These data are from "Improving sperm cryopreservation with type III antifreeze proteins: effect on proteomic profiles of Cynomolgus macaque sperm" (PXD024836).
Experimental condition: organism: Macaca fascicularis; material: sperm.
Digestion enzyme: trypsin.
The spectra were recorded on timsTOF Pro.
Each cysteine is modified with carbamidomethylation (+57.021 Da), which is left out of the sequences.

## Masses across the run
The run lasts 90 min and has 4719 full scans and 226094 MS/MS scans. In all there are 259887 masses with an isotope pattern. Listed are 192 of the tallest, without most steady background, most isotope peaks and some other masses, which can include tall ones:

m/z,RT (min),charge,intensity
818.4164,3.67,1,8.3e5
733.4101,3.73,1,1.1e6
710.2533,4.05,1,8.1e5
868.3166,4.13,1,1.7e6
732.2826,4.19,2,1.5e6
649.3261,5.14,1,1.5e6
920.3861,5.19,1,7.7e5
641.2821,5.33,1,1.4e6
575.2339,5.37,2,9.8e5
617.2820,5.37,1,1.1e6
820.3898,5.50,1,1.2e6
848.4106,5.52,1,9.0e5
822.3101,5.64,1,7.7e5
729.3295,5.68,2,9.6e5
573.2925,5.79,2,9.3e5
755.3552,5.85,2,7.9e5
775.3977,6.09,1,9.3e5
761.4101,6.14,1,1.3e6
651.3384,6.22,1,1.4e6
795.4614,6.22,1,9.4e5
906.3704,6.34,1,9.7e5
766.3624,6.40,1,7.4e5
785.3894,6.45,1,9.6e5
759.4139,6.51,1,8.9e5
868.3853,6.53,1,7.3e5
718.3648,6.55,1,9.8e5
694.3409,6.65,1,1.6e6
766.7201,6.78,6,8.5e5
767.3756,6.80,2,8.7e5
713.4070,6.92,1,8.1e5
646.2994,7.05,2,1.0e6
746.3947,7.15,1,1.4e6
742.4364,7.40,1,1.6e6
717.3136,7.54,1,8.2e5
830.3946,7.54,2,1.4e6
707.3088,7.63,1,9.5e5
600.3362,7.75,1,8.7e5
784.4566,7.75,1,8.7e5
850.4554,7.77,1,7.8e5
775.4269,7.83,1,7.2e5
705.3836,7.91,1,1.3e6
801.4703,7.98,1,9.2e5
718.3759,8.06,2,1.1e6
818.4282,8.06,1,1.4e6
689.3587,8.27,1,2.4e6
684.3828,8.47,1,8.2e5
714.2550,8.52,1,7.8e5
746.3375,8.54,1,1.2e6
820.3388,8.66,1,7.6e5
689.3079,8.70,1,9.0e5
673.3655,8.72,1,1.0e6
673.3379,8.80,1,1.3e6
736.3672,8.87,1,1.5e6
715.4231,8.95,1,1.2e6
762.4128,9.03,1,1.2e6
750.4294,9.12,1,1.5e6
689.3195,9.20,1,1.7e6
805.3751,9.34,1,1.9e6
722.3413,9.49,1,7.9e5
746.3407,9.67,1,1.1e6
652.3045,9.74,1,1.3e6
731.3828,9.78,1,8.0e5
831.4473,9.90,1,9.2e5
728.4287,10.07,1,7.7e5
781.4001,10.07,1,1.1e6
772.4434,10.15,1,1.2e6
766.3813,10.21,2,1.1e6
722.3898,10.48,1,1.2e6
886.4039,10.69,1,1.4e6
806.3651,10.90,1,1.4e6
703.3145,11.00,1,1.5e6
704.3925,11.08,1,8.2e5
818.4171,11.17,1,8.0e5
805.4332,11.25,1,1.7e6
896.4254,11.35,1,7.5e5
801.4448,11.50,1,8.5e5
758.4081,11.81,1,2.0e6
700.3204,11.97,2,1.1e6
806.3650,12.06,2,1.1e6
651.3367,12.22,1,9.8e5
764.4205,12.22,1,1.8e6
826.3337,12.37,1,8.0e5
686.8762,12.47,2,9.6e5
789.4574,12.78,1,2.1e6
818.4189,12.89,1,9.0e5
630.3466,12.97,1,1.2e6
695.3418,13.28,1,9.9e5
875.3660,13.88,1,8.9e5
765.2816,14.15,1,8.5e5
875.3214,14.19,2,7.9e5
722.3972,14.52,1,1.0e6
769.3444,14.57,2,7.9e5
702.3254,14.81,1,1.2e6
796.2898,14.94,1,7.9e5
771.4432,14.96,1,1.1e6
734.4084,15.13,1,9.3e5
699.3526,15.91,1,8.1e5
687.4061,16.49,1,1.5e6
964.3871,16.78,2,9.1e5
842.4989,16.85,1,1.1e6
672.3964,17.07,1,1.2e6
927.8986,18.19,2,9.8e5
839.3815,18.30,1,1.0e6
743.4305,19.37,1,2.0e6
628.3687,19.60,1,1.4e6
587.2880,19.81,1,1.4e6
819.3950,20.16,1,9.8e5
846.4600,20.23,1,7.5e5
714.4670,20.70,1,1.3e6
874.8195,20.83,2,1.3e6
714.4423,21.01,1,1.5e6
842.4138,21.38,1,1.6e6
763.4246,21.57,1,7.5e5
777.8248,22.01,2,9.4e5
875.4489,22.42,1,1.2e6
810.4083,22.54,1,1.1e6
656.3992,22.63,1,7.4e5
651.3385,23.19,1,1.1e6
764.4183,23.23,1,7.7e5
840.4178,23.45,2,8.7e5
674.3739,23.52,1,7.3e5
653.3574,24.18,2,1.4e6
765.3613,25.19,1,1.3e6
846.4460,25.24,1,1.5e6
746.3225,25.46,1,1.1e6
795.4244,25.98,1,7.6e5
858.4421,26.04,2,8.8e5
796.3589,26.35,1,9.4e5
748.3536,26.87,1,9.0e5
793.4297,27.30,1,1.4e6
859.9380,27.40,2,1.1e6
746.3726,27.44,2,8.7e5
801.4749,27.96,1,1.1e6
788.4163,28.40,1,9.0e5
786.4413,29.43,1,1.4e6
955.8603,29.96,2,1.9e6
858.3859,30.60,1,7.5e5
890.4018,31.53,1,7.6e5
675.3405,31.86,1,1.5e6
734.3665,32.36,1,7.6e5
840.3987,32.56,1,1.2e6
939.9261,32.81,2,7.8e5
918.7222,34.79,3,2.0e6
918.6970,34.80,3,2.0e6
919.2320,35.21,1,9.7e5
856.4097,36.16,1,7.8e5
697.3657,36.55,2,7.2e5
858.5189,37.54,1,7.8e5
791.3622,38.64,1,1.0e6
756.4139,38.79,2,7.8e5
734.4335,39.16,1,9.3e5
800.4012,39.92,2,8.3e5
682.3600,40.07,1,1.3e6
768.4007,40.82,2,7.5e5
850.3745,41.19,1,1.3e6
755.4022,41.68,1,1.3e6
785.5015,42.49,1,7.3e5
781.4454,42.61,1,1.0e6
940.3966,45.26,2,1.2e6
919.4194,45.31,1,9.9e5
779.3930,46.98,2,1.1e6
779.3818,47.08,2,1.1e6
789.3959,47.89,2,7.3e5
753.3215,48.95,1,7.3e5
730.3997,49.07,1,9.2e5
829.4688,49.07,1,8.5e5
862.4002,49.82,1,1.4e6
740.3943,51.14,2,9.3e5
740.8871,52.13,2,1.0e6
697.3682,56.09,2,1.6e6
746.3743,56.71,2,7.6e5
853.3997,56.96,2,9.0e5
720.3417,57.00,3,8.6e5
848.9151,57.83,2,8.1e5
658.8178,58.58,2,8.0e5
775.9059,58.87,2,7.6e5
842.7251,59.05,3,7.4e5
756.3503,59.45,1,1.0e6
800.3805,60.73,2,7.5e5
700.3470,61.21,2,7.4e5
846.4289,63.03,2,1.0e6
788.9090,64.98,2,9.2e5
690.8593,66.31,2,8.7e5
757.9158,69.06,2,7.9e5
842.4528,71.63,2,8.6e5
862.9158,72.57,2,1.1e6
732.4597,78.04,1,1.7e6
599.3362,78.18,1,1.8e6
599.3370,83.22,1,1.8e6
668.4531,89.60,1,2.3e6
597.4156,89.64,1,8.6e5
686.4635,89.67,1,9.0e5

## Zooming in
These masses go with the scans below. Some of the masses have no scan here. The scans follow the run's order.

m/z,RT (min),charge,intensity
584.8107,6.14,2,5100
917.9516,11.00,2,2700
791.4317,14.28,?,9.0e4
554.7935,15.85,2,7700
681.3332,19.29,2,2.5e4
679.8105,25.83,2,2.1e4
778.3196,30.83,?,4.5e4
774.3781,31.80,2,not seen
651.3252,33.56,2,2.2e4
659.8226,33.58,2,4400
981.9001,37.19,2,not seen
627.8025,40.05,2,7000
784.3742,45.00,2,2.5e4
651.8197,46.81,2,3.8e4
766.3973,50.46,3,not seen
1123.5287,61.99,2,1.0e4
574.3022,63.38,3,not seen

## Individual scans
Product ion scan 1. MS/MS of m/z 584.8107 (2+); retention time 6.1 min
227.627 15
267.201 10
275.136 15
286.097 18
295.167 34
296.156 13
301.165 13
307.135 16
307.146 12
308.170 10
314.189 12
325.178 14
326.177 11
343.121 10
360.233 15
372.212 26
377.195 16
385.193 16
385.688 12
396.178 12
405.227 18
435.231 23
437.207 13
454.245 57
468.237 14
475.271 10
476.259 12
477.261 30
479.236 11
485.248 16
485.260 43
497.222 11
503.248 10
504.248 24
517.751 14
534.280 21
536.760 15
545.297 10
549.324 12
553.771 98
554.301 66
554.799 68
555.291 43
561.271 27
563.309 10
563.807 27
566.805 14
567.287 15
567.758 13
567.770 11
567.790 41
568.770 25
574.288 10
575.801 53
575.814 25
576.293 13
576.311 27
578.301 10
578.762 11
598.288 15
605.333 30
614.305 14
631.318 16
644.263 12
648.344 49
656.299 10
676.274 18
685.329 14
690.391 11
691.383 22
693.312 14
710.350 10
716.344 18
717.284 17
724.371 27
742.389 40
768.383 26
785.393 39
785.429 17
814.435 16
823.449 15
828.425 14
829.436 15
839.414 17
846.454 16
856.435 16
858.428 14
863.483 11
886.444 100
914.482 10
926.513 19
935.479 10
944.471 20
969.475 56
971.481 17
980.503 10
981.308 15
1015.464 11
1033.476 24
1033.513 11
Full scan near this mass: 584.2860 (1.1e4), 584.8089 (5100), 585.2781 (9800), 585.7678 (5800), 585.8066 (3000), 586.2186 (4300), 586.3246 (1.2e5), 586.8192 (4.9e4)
Interpreted peaks: 648.344 = y5, 485.260 = y8++, 785.393 = y6, 561.271 = b6-NH3, 576.311 = p-H2O++ 13C, 768.383 = y6-NH3, 575.814 = p-H2O++, 504.248 = b5-NH3, 691.383 = b7, 839.414 = y7-NH3, 856.435 = y7, 631.318 = y5-NH3, 296.156 = b3-NH3, 576.293 = p-NH3++, 307.146 = y2, 574.288 = y4-NH3, 503.248 = b9-NH3++, 578.301 = b6
Rank 1: QALAHGLK[+43.0058]CK - 50%; QALAHGLKCK[+43.0058] - 40%
Too few site-determining ions to place the modification firmly.

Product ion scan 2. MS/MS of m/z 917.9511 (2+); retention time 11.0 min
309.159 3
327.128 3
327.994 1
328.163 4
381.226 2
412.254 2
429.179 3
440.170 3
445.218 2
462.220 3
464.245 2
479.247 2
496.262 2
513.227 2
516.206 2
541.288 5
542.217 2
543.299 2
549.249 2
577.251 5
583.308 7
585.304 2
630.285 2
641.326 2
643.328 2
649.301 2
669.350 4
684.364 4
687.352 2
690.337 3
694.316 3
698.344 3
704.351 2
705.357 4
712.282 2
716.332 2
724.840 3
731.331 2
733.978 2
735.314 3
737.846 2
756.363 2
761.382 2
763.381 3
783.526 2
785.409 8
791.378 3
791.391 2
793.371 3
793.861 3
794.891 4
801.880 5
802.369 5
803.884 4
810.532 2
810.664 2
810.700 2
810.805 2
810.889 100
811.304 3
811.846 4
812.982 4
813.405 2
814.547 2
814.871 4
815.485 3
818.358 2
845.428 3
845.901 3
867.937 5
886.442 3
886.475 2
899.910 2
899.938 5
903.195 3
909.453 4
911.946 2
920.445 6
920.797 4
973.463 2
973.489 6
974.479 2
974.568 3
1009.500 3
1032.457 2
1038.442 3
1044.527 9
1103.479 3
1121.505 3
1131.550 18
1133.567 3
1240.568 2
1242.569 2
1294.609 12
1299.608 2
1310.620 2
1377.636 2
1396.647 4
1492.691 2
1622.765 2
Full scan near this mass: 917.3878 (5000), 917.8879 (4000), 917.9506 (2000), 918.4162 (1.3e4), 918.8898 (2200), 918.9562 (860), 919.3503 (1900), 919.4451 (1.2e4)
Interpreted peaks: 810.889 = y15++, 1131.550 = y11, 1294.609 = y12, 1044.527 = y10, 785.409 = y7, 583.308 = y5, 973.489 = y9, 801.880 = y15-H2O++, 541.288 = b5, 802.369 = y15-NH3++, 684.364 = y6, 909.453 = p-NH3++, 1133.567 = b11-H2O, 698.344 = y13++, 381.226 = y3, 704.351 = b6, 791.391 = b7, 886.475 = y8, 1377.636 = y13-H2O
Rank 1: TLPQTYSASTTTTTPHK - 99%

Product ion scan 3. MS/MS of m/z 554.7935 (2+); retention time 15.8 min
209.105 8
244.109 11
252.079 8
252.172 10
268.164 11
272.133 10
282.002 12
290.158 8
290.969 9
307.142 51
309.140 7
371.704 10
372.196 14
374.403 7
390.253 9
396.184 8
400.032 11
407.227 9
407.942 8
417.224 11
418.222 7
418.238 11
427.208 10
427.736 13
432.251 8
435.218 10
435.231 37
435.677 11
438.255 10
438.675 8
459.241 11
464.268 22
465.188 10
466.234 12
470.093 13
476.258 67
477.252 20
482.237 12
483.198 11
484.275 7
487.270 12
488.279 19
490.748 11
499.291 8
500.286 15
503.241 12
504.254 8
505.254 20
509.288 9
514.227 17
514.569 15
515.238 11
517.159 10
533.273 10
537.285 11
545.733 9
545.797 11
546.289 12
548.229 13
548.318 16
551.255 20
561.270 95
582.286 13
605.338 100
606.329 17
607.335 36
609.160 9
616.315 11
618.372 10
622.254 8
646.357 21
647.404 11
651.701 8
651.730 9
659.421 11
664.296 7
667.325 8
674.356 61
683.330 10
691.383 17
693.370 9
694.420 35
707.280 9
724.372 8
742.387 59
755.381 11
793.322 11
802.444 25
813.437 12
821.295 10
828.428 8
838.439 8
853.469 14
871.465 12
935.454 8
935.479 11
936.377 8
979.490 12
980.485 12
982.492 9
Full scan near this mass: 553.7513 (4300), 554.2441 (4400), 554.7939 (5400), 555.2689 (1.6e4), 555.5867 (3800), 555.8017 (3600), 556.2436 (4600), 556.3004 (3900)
Interpreted peaks: 605.338 = y5, 561.270 = b6, 476.258 = a5, 674.356 = b7, 742.387 = y6, 307.142 = y2, 435.231 = y3, 802.444 = b8, 548.318 = y4, 546.289 = p-NH3++, 813.437 = y7, 268.164 = a3, 417.224 = y3-H2O, 545.797 = p-H2O++, 371.704 = y6++, 272.133 = b6-H2O++, 407.227 = y7++, 504.254 = b5, 499.291 = y9++
Rank 1: [-17.0265]-QALAHGLKCK - 99%

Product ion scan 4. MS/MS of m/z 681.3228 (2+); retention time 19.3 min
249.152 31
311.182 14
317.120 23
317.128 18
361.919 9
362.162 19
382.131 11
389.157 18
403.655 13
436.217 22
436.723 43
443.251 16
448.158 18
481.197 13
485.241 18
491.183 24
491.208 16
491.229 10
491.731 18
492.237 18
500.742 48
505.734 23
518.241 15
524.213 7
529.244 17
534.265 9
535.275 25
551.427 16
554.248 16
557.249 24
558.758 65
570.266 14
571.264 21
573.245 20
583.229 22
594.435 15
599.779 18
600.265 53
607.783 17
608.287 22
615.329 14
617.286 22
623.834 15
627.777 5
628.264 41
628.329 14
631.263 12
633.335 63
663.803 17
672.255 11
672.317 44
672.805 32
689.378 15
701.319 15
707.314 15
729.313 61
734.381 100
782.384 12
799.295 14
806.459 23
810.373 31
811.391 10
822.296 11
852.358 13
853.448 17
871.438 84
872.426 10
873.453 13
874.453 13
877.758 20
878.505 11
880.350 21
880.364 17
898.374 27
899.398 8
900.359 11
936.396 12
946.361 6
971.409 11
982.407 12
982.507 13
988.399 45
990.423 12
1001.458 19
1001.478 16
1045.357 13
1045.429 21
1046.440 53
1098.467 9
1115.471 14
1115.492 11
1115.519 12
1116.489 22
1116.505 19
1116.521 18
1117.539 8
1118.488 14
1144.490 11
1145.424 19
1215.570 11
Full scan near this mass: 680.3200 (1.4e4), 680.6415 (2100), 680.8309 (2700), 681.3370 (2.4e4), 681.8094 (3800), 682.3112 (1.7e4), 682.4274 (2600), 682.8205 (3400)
Interpreted peaks: 734.381 = y7, 871.438 = y8, 633.335 = y6, 729.313 = b6, 500.742 = y9++, 988.399 = b8, 672.317 = p-H2O++, 628.264 = b5, 672.805 = p-NH3++, 810.373 = b7-H2O, 436.217 = y8++, 608.287 = y11++ 13C, 1045.429 = b9, 1116.505 = a10, 362.162 = b3, 492.237 = y9-NH3++, 491.731 = y9-H2O++, 607.783 = y11++, 491.208 = b4, 701.319 = a6, 481.197 = internal VDEH, 1115.519 = y10, 1144.490 = b10, 382.131 = internal DEH, 534.265 = y5, 1098.467 = y10-NH3
Rank 1: FVDEHTVCGVAK - 99%

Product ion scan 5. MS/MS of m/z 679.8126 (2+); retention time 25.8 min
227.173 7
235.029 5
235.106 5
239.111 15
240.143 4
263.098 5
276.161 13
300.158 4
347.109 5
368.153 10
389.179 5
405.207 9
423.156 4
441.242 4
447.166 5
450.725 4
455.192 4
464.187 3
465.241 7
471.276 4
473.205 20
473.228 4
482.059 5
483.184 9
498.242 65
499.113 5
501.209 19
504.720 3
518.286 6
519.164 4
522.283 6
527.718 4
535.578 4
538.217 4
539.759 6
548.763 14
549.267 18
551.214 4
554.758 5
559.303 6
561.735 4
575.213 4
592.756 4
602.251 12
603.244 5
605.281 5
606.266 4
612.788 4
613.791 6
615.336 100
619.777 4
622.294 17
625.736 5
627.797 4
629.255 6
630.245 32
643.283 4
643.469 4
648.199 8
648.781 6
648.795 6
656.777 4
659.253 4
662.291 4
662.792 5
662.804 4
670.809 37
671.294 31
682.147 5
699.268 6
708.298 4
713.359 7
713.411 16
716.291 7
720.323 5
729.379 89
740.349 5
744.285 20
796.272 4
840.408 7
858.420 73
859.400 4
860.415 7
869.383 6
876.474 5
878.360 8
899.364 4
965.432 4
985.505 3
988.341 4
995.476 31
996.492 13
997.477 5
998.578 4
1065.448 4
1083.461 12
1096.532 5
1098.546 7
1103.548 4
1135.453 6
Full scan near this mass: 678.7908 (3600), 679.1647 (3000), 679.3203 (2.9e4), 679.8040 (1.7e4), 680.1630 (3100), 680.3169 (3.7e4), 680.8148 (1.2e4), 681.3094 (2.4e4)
Interpreted peaks: 615.336 = y5, 729.379 = y6, 858.420 = y7, 498.242 = y8++, 670.809 = p-H2O++, 630.245 = b5, 671.294 = p-NH3++, 995.476 = y8, 744.285 = b6, 549.267 = y9++ 13C, 622.294 = y10++, 239.111 = internal TH, 548.763 = y9++, 276.161 = y2, 1083.461 = b9, 602.251 = a5, 368.153 = internal THE, 405.207 = y3, 840.408 = y7-H2O, 716.291 = a6, 539.759 = y9-H2O++, 613.791 = y10-NH3++, 518.286 = y4, 235.106 = a2, 263.098 = b2, 1096.532 = y9, 1065.448 = b9-H2O, 592.756 = b10++
Rank 1: DFTHENPLETR - 99%

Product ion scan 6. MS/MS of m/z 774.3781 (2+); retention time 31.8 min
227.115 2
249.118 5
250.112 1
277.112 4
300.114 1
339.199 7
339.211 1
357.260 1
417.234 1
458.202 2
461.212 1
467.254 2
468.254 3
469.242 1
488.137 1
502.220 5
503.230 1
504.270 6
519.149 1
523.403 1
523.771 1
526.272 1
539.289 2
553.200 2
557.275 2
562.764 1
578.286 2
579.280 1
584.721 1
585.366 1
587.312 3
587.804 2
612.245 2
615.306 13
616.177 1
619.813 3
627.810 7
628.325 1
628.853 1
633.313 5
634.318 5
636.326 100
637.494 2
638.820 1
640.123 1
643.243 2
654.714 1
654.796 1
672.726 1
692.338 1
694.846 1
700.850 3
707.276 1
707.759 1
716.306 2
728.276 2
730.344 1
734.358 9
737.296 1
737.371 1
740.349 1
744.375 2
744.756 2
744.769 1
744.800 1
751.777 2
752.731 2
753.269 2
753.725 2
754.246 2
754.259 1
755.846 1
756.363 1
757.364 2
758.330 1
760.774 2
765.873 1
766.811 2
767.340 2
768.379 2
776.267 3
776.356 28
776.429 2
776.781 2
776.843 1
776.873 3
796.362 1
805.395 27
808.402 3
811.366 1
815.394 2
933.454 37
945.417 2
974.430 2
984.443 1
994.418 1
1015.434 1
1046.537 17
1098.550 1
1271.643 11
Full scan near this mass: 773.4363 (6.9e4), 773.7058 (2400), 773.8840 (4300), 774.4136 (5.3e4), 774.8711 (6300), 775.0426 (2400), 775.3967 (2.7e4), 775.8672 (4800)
Interpreted peaks: 636.326 = y11++, 933.454 = y8, 805.395 = y7, 1046.537 = y9, 615.306 = b5, 1271.643 = y11, 734.358 = y6, 339.199 = internal PQI, 627.810 = y11-NH3++, 504.270 = y4, 502.220 = b4, 249.118 = a2, 633.313 = y5, 277.112 = b2, 700.850 = y12++, 587.312 = a5, 587.804 = y10++, 467.254 = internal PQIQ, 765.873 = p-NH3++, 523.771 = y9++, 692.338 = y12-NH3++
Rank 1: FEPQIQATESEIR - 99%

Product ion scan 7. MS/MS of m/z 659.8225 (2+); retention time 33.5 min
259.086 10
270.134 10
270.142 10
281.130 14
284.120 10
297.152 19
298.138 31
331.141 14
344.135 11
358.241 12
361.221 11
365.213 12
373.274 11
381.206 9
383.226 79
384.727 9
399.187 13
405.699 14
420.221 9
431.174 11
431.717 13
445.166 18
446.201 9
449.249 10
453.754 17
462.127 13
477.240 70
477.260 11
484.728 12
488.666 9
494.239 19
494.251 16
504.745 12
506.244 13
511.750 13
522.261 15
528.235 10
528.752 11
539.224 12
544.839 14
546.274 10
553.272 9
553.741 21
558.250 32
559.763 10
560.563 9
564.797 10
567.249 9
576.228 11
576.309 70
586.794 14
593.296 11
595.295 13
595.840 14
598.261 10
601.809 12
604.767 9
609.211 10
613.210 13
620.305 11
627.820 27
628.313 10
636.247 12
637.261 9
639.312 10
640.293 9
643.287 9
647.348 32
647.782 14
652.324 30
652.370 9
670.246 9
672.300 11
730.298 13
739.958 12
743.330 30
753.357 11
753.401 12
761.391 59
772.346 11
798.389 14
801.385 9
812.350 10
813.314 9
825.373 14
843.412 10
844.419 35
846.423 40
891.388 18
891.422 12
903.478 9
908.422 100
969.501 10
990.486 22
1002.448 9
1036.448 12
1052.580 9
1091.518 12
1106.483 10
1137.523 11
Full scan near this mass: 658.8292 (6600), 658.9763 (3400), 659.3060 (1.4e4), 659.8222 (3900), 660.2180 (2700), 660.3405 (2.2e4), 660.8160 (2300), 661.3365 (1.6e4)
Interpreted peaks: 908.422 = y8, 477.240 = y4, 576.309 = y5, 761.391 = y7, 844.419 = y8-CH4SO, 647.348 = y6, 558.250 = b5, 298.138 = b3, 743.330 = b7, 627.820 = p-CH4SO++, 891.388 = y8-NH3, 331.141 = internal GCL, 825.373 = b8-NH3, 1091.518 = y10-NH3, 672.300 = b6, 270.142 = a3, 446.201 = y8-NH3++, 381.206 = y7++, 420.221 = y3
Rank 1: ID[-18.0106]SLM[+15.9949]NAVGCLK - 45%; IDS[-18.0106]LM[+15.9949]NAVGCLK - 45%; something else - 10%
Too few site-determining ions to place the modification firmly.

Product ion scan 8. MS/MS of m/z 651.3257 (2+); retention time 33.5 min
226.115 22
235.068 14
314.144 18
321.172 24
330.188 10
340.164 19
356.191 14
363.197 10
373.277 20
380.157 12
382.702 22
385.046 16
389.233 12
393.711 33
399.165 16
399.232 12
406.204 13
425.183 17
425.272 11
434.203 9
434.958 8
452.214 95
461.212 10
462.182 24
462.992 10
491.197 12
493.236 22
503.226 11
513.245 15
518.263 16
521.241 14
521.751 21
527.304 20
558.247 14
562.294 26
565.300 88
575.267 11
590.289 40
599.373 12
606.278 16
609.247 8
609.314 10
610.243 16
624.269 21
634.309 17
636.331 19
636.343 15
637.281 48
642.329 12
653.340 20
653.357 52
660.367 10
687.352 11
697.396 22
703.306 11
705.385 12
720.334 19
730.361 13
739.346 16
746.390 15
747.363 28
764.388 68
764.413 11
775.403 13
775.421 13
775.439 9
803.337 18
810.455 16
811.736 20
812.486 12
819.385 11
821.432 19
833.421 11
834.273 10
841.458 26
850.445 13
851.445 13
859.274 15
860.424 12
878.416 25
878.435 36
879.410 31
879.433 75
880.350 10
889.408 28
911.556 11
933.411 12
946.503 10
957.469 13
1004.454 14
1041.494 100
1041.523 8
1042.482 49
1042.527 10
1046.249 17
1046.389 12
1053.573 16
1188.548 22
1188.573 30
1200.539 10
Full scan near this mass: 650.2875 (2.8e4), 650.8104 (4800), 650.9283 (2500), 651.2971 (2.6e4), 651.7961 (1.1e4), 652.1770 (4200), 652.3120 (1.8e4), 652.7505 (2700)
Interpreted peaks: 1041.494 = y9, 452.214 = y4, 565.300 = y5, 764.388 = y7, 878.435 = y8, 1188.573 = y10, 747.363 = y7-NH3, 321.172 = y3, 382.702 = y7++, 720.334 = b6-NH3, 314.144 = internal NQA, 425.183 = internal FYN, 746.390 = y7-H2O, 636.343 = y6, 521.241 = b4-NH3, 851.445 = b7 13C, 850.445 = b7, 860.424 = y8-H2O, 642.329 = p-H2O++, 833.421 = b7-NH3, 434.203 = y4-H2O
Rank 1: LFYNQAIMSSK - 99%

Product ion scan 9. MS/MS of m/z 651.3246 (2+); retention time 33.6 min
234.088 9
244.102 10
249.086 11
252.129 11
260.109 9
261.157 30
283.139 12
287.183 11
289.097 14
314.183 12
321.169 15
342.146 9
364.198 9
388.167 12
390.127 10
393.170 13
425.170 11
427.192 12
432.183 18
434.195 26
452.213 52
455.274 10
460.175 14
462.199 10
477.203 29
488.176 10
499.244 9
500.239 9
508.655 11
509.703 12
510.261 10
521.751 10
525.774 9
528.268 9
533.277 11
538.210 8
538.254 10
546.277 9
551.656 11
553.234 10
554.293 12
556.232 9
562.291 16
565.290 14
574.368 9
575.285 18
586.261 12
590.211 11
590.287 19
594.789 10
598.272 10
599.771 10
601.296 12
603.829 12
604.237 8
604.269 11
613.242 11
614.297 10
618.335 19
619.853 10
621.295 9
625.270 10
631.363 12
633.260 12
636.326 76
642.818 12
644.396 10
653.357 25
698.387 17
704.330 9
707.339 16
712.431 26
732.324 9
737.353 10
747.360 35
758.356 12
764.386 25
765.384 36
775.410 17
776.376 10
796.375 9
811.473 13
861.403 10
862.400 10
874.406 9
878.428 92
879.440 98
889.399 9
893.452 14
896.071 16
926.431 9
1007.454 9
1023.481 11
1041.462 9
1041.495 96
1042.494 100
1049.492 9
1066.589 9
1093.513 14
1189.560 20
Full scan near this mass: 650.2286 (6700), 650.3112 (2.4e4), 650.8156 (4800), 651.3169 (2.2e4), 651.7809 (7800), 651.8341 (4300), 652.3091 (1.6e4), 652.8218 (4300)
The same precursor as scan 8 and at about the same time. The peaks in common include scan 8's y3, y4, y5, y7, y8 and y9.
Interpreted peaks: 1042.494 = y9 13C, 1041.495 = y9, 878.428 = y8, 636.326 = y6, 452.213 = y4, 747.360 = y7-NH3, 261.157 = b2, 477.203 = internal YNQA, 434.195 = y4-H2O, 764.386 = y7, 618.335 = y6-H2O, 321.169 = y3, 565.290 = y5, 586.261 = y10-NH3++, 642.818 = p-NH3++, 1023.481 = y9-H2O, 862.400 = y8-NH3 13C, 538.254 = b4, 553.234 = internal FYNQ, 594.789 = y10++, 737.353 = b6, 861.403 = y8-NH3, 510.261 = a4
Rank 1: LFYNQAIMSSK - 99%

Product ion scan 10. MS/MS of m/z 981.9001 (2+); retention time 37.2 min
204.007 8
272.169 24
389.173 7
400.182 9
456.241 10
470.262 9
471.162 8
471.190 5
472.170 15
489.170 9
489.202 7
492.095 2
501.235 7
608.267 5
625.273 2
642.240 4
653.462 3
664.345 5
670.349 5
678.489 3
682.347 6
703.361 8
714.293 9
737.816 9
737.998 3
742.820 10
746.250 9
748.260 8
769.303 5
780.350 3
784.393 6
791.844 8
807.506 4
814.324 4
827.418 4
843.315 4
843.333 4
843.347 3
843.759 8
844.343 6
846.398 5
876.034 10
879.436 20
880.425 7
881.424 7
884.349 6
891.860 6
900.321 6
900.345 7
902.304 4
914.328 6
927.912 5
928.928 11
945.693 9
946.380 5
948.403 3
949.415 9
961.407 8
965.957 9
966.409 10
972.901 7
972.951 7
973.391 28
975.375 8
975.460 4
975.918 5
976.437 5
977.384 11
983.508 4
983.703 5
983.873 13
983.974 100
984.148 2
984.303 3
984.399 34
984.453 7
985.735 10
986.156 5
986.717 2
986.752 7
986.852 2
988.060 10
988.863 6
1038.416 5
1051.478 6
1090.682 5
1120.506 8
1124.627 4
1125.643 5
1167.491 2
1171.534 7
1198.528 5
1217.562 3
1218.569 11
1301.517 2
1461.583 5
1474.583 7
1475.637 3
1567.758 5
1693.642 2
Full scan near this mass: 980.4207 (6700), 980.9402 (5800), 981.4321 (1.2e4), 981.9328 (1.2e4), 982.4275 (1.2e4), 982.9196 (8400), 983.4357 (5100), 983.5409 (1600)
Interpreted peaks: 973.391 = p-NH3++, 272.169 = y2, 737.816 = y13++, 489.170 = b5, 746.250 = b7, 471.162 = b5-H2O, 1120.506 = y10, 501.235 = y4, 972.901 = p-H2O++, 948.403 = y8
Rank 1: SPCGSPCPATCSSLNDPR - 65%; something else - 35%

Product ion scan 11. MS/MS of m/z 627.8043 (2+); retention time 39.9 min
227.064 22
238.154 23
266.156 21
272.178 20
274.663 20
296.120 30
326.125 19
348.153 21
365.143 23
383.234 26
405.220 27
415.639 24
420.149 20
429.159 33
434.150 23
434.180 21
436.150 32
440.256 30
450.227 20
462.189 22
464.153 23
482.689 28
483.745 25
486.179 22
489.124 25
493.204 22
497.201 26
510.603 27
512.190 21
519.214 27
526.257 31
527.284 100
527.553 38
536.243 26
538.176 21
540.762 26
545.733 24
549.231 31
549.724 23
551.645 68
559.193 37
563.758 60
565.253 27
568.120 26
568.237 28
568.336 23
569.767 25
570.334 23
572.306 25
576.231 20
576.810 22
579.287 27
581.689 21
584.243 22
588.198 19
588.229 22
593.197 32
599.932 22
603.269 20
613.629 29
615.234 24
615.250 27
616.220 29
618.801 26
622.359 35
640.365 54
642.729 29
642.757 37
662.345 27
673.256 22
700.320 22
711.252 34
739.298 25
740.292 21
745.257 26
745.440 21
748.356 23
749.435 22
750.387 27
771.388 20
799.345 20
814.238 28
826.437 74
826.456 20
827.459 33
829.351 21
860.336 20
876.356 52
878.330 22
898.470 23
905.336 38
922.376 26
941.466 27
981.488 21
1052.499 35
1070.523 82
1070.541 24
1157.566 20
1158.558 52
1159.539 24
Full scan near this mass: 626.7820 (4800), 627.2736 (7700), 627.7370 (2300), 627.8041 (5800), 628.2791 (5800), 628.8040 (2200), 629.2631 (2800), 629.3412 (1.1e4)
Interpreted peaks: 527.284 = y5, 1070.523 = y9, 640.365 = y6, 1052.499 = y9-H2O, 622.359 = y6-H2O, 429.159 = b4, 296.120 = b3-H2O, 440.256 = y4, 405.220 = y7-NH3++, 579.287 = y10++, 941.466 = y8, 383.234 = y3, 618.801 = p-H2O++, 615.234 = b5, 826.456 = y7, 1157.566 = y10
Rank 1: PSEDWISGVHK - 99%

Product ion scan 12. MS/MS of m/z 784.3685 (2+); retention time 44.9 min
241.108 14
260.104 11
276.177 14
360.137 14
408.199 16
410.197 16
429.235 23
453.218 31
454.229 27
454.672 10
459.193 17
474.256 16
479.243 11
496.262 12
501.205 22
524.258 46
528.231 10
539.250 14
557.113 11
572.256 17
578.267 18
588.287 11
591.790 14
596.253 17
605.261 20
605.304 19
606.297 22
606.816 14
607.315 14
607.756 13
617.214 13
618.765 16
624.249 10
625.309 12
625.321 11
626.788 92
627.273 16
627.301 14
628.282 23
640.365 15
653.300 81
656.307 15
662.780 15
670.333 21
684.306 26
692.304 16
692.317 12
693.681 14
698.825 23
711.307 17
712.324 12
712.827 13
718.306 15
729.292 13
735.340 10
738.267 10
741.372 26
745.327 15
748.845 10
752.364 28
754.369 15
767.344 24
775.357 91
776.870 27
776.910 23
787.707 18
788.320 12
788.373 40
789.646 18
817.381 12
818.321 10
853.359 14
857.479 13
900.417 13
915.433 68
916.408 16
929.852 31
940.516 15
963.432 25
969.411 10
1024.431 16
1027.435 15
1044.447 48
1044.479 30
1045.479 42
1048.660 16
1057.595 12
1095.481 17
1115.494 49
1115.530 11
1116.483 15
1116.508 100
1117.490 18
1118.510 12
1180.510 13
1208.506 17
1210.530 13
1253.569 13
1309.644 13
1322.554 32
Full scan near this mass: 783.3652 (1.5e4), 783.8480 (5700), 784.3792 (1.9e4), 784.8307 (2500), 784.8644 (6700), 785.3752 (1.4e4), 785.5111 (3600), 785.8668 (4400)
Interpreted peaks: 626.788 = y10++, 775.357 = p-H2O++, 653.300 = b6, 915.433 = y7, 524.258 = b5, 1322.554 = b11, 453.218 = b4, 1044.479 = y8, 752.364 = y6, 963.432 = b8, 501.205 = internal HAEY, 605.304 = y5, 596.253 = b10-NH3++, 711.307 = b12++, 1208.506 = b10, 474.256 = y4, 1027.435 = y8-NH3, 1180.510 = a10, 625.309 = a6, 692.317 = y11++, 496.262 = a5, 1115.530 = y9, 588.287 = y5-NH3, 748.845 = y12++, 735.340 = y6-NH3
Rank 1: ALMHAEYFMNNVK - 99%

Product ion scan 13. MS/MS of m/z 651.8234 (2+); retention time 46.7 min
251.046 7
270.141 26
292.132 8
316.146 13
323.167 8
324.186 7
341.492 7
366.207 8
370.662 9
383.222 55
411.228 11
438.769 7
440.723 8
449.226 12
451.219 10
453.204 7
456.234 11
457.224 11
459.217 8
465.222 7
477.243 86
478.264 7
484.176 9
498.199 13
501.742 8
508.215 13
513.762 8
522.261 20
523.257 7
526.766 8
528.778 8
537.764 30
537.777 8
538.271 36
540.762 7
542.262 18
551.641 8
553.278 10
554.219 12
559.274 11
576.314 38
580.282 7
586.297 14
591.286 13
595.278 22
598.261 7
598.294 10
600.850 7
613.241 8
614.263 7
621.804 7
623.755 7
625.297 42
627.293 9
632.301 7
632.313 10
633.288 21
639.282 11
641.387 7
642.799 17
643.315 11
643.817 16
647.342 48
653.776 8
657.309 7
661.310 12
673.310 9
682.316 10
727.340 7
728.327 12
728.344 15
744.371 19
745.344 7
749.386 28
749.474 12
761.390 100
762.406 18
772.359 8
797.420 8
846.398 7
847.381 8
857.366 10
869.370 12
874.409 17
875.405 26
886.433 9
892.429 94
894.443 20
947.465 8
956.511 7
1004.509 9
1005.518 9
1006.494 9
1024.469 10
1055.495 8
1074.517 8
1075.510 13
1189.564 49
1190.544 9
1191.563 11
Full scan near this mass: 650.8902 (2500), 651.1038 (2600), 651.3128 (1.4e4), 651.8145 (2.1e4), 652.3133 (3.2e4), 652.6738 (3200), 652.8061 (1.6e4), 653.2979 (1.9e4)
Interpreted peaks: 761.390 = y7, 892.429 = y8, 477.243 = y4, 1189.564 = y11, 647.342 = y6, 576.314 = y5, 270.141 = a3, 875.405 = y8-NH3, 595.278 = y11++, 744.371 = y7-NH3, 542.262 = b5, 643.817 = p-NH3++ 13C, 639.282 = b6-NH3, 643.315 = p-NH3++, 411.228 = b4, 1005.518 = y9, 537.777 = y10++, 1074.517 = y10, 528.778 = y10-H2O++, 727.340 = b7, 324.186 = y6++
Rank 1: IDS[-18.0106]LMNAVGCLK - 55%; ID[-18.0106]SLMNAVGCLK - 35%
Too few site-determining ions to place the modification firmly.

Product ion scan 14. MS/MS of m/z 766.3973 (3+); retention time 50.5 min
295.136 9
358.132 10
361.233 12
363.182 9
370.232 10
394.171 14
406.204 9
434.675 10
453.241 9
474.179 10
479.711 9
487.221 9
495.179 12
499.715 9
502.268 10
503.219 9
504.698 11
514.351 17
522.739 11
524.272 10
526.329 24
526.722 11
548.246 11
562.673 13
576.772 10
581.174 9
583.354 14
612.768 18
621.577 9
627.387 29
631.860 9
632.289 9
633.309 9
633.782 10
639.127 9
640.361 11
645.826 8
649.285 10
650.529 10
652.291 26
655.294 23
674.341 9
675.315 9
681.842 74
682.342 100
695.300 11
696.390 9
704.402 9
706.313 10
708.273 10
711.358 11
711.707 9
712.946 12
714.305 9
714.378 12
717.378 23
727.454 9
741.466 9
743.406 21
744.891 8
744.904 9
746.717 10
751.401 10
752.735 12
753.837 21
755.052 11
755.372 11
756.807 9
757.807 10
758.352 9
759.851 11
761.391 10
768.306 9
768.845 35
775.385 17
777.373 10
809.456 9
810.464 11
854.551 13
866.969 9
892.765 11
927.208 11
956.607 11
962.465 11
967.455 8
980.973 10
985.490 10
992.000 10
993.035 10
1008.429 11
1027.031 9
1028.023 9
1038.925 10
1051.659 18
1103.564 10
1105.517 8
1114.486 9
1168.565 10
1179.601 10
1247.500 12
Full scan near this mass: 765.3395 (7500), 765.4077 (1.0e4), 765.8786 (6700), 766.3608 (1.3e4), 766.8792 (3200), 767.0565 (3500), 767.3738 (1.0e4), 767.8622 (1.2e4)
Interpreted peaks: 627.387 = y5, 526.329 = y9++, 717.378 = y19+++, 1051.659 = y9, 775.385 = b7, 583.354 = y10++, 640.361 = y11++, 548.246 = b5, 631.860 = y11-NH3++, 696.390 = y12-NH3++, 758.352 = b7-NH3, 866.969 = y15-NH3++, 809.456 = y14-H2O++, 1027.031 = y18++, 1114.486 = b10-H2O
Rank 1: FPAMTNINENNPTLLNPIKR - 80%; something else - 20%

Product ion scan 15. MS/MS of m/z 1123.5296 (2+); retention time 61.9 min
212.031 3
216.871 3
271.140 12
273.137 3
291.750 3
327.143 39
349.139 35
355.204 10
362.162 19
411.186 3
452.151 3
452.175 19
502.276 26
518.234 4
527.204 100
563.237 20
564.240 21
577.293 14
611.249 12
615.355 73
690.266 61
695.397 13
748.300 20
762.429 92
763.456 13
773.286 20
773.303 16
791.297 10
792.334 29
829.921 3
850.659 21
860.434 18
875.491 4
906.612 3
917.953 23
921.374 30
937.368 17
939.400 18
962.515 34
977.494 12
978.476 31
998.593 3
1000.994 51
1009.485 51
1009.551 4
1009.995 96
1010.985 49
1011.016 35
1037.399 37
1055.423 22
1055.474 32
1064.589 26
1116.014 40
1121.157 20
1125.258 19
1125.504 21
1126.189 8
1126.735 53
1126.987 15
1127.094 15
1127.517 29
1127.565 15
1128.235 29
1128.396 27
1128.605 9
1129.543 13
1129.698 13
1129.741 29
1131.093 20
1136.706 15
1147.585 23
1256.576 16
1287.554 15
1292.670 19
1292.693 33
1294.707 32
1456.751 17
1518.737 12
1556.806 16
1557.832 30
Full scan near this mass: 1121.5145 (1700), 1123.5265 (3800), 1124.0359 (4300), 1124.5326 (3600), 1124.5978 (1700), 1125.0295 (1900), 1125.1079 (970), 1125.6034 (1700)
Interpreted peaks: 527.204 = b6, 1009.995 = y18++ 13C, 762.429 = y6, 615.355 = y5, 690.266 = b7, 1000.994 = y18-NH3++, 1009.485 = y18++, 1037.399 = b10-H2O, 1292.693 = y11, 502.276 = y4, 1055.423 = b10, 452.175 = b5-H2O, 860.434 = y14++, 773.303 = b8-H2O, 1556.806 = y13, 355.204 = y3, 875.491 = y7
Rank 1: [+42.0106]-GEPSGGYTYTQTSIFLFHAK - 90%

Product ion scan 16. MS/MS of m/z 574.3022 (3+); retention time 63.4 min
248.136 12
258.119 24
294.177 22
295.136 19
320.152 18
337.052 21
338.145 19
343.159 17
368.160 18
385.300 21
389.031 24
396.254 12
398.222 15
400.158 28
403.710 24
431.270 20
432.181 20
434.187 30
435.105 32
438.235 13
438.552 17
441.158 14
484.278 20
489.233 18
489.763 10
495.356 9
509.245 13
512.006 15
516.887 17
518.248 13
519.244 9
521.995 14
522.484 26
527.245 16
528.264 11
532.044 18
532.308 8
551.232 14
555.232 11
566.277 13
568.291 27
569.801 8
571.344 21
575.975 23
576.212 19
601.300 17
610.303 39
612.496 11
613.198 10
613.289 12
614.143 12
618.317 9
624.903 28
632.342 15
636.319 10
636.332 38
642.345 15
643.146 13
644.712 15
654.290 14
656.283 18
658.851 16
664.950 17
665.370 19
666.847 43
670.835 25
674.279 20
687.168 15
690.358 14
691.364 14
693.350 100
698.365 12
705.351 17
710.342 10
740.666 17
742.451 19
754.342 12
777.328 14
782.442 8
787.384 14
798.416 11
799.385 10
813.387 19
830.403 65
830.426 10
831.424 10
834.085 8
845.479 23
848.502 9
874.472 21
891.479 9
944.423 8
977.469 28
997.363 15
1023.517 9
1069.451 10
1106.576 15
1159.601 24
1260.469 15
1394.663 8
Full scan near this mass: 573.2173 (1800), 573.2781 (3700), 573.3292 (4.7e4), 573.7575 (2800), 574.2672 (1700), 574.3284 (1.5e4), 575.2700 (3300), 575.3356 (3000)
Interpreted peaks: 693.350 = y7, 666.847 = y12++, 610.303 = y11++, 636.332 = y6, 977.469 = y9, 568.291 = p-H2O+++, 258.119 = b2-H2O, 294.177 = y2, 874.472 = b7-NH3, 813.387 = y8-NH3, 489.233 = y9++, 343.159 = internal PTGS, 601.300 = y11-H2O++, 705.351 = b13-H2O++, 642.345 = b11++, 438.235 = y4, 248.136 = a2, 830.426 = y8, 831.424 = y8 13C, 891.479 = b7, 618.317 = y6-H2O
Rank 1: QFILELFHGPTGSFK - 99%

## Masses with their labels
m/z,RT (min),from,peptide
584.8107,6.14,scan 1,QALAHGLK[+43.0058]CK (site uncertain)
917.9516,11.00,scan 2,TLPQTYSASTTTTTPHK
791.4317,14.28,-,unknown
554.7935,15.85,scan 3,[-17.0265]-QALAHGLKCK
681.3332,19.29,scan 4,FVDEHTVCGVAK
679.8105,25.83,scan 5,DFTHENPLETR
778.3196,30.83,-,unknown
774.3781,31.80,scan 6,FEPQIQATESEIR
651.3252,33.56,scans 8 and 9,LFYNQAIMSSK
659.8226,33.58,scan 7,ID[-18.0106]SLM[+15.9949]NAVGCLK (site uncertain)
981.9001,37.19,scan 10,SPCGSPCPATCSSLNDPR (uncertain)
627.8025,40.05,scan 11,PSEDWISGVHK
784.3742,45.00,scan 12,ALMHAEYFMNNVK
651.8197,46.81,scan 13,IDS[-18.0106]LMNAVGCLK (site uncertain)
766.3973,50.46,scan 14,FPAMTNINENNPTLLNPIKR (uncertain)
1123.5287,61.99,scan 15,[+42.0106]-GEPSGGYTYTQTSIFLFHAK
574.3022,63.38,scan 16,QFILELFHGPTGSFK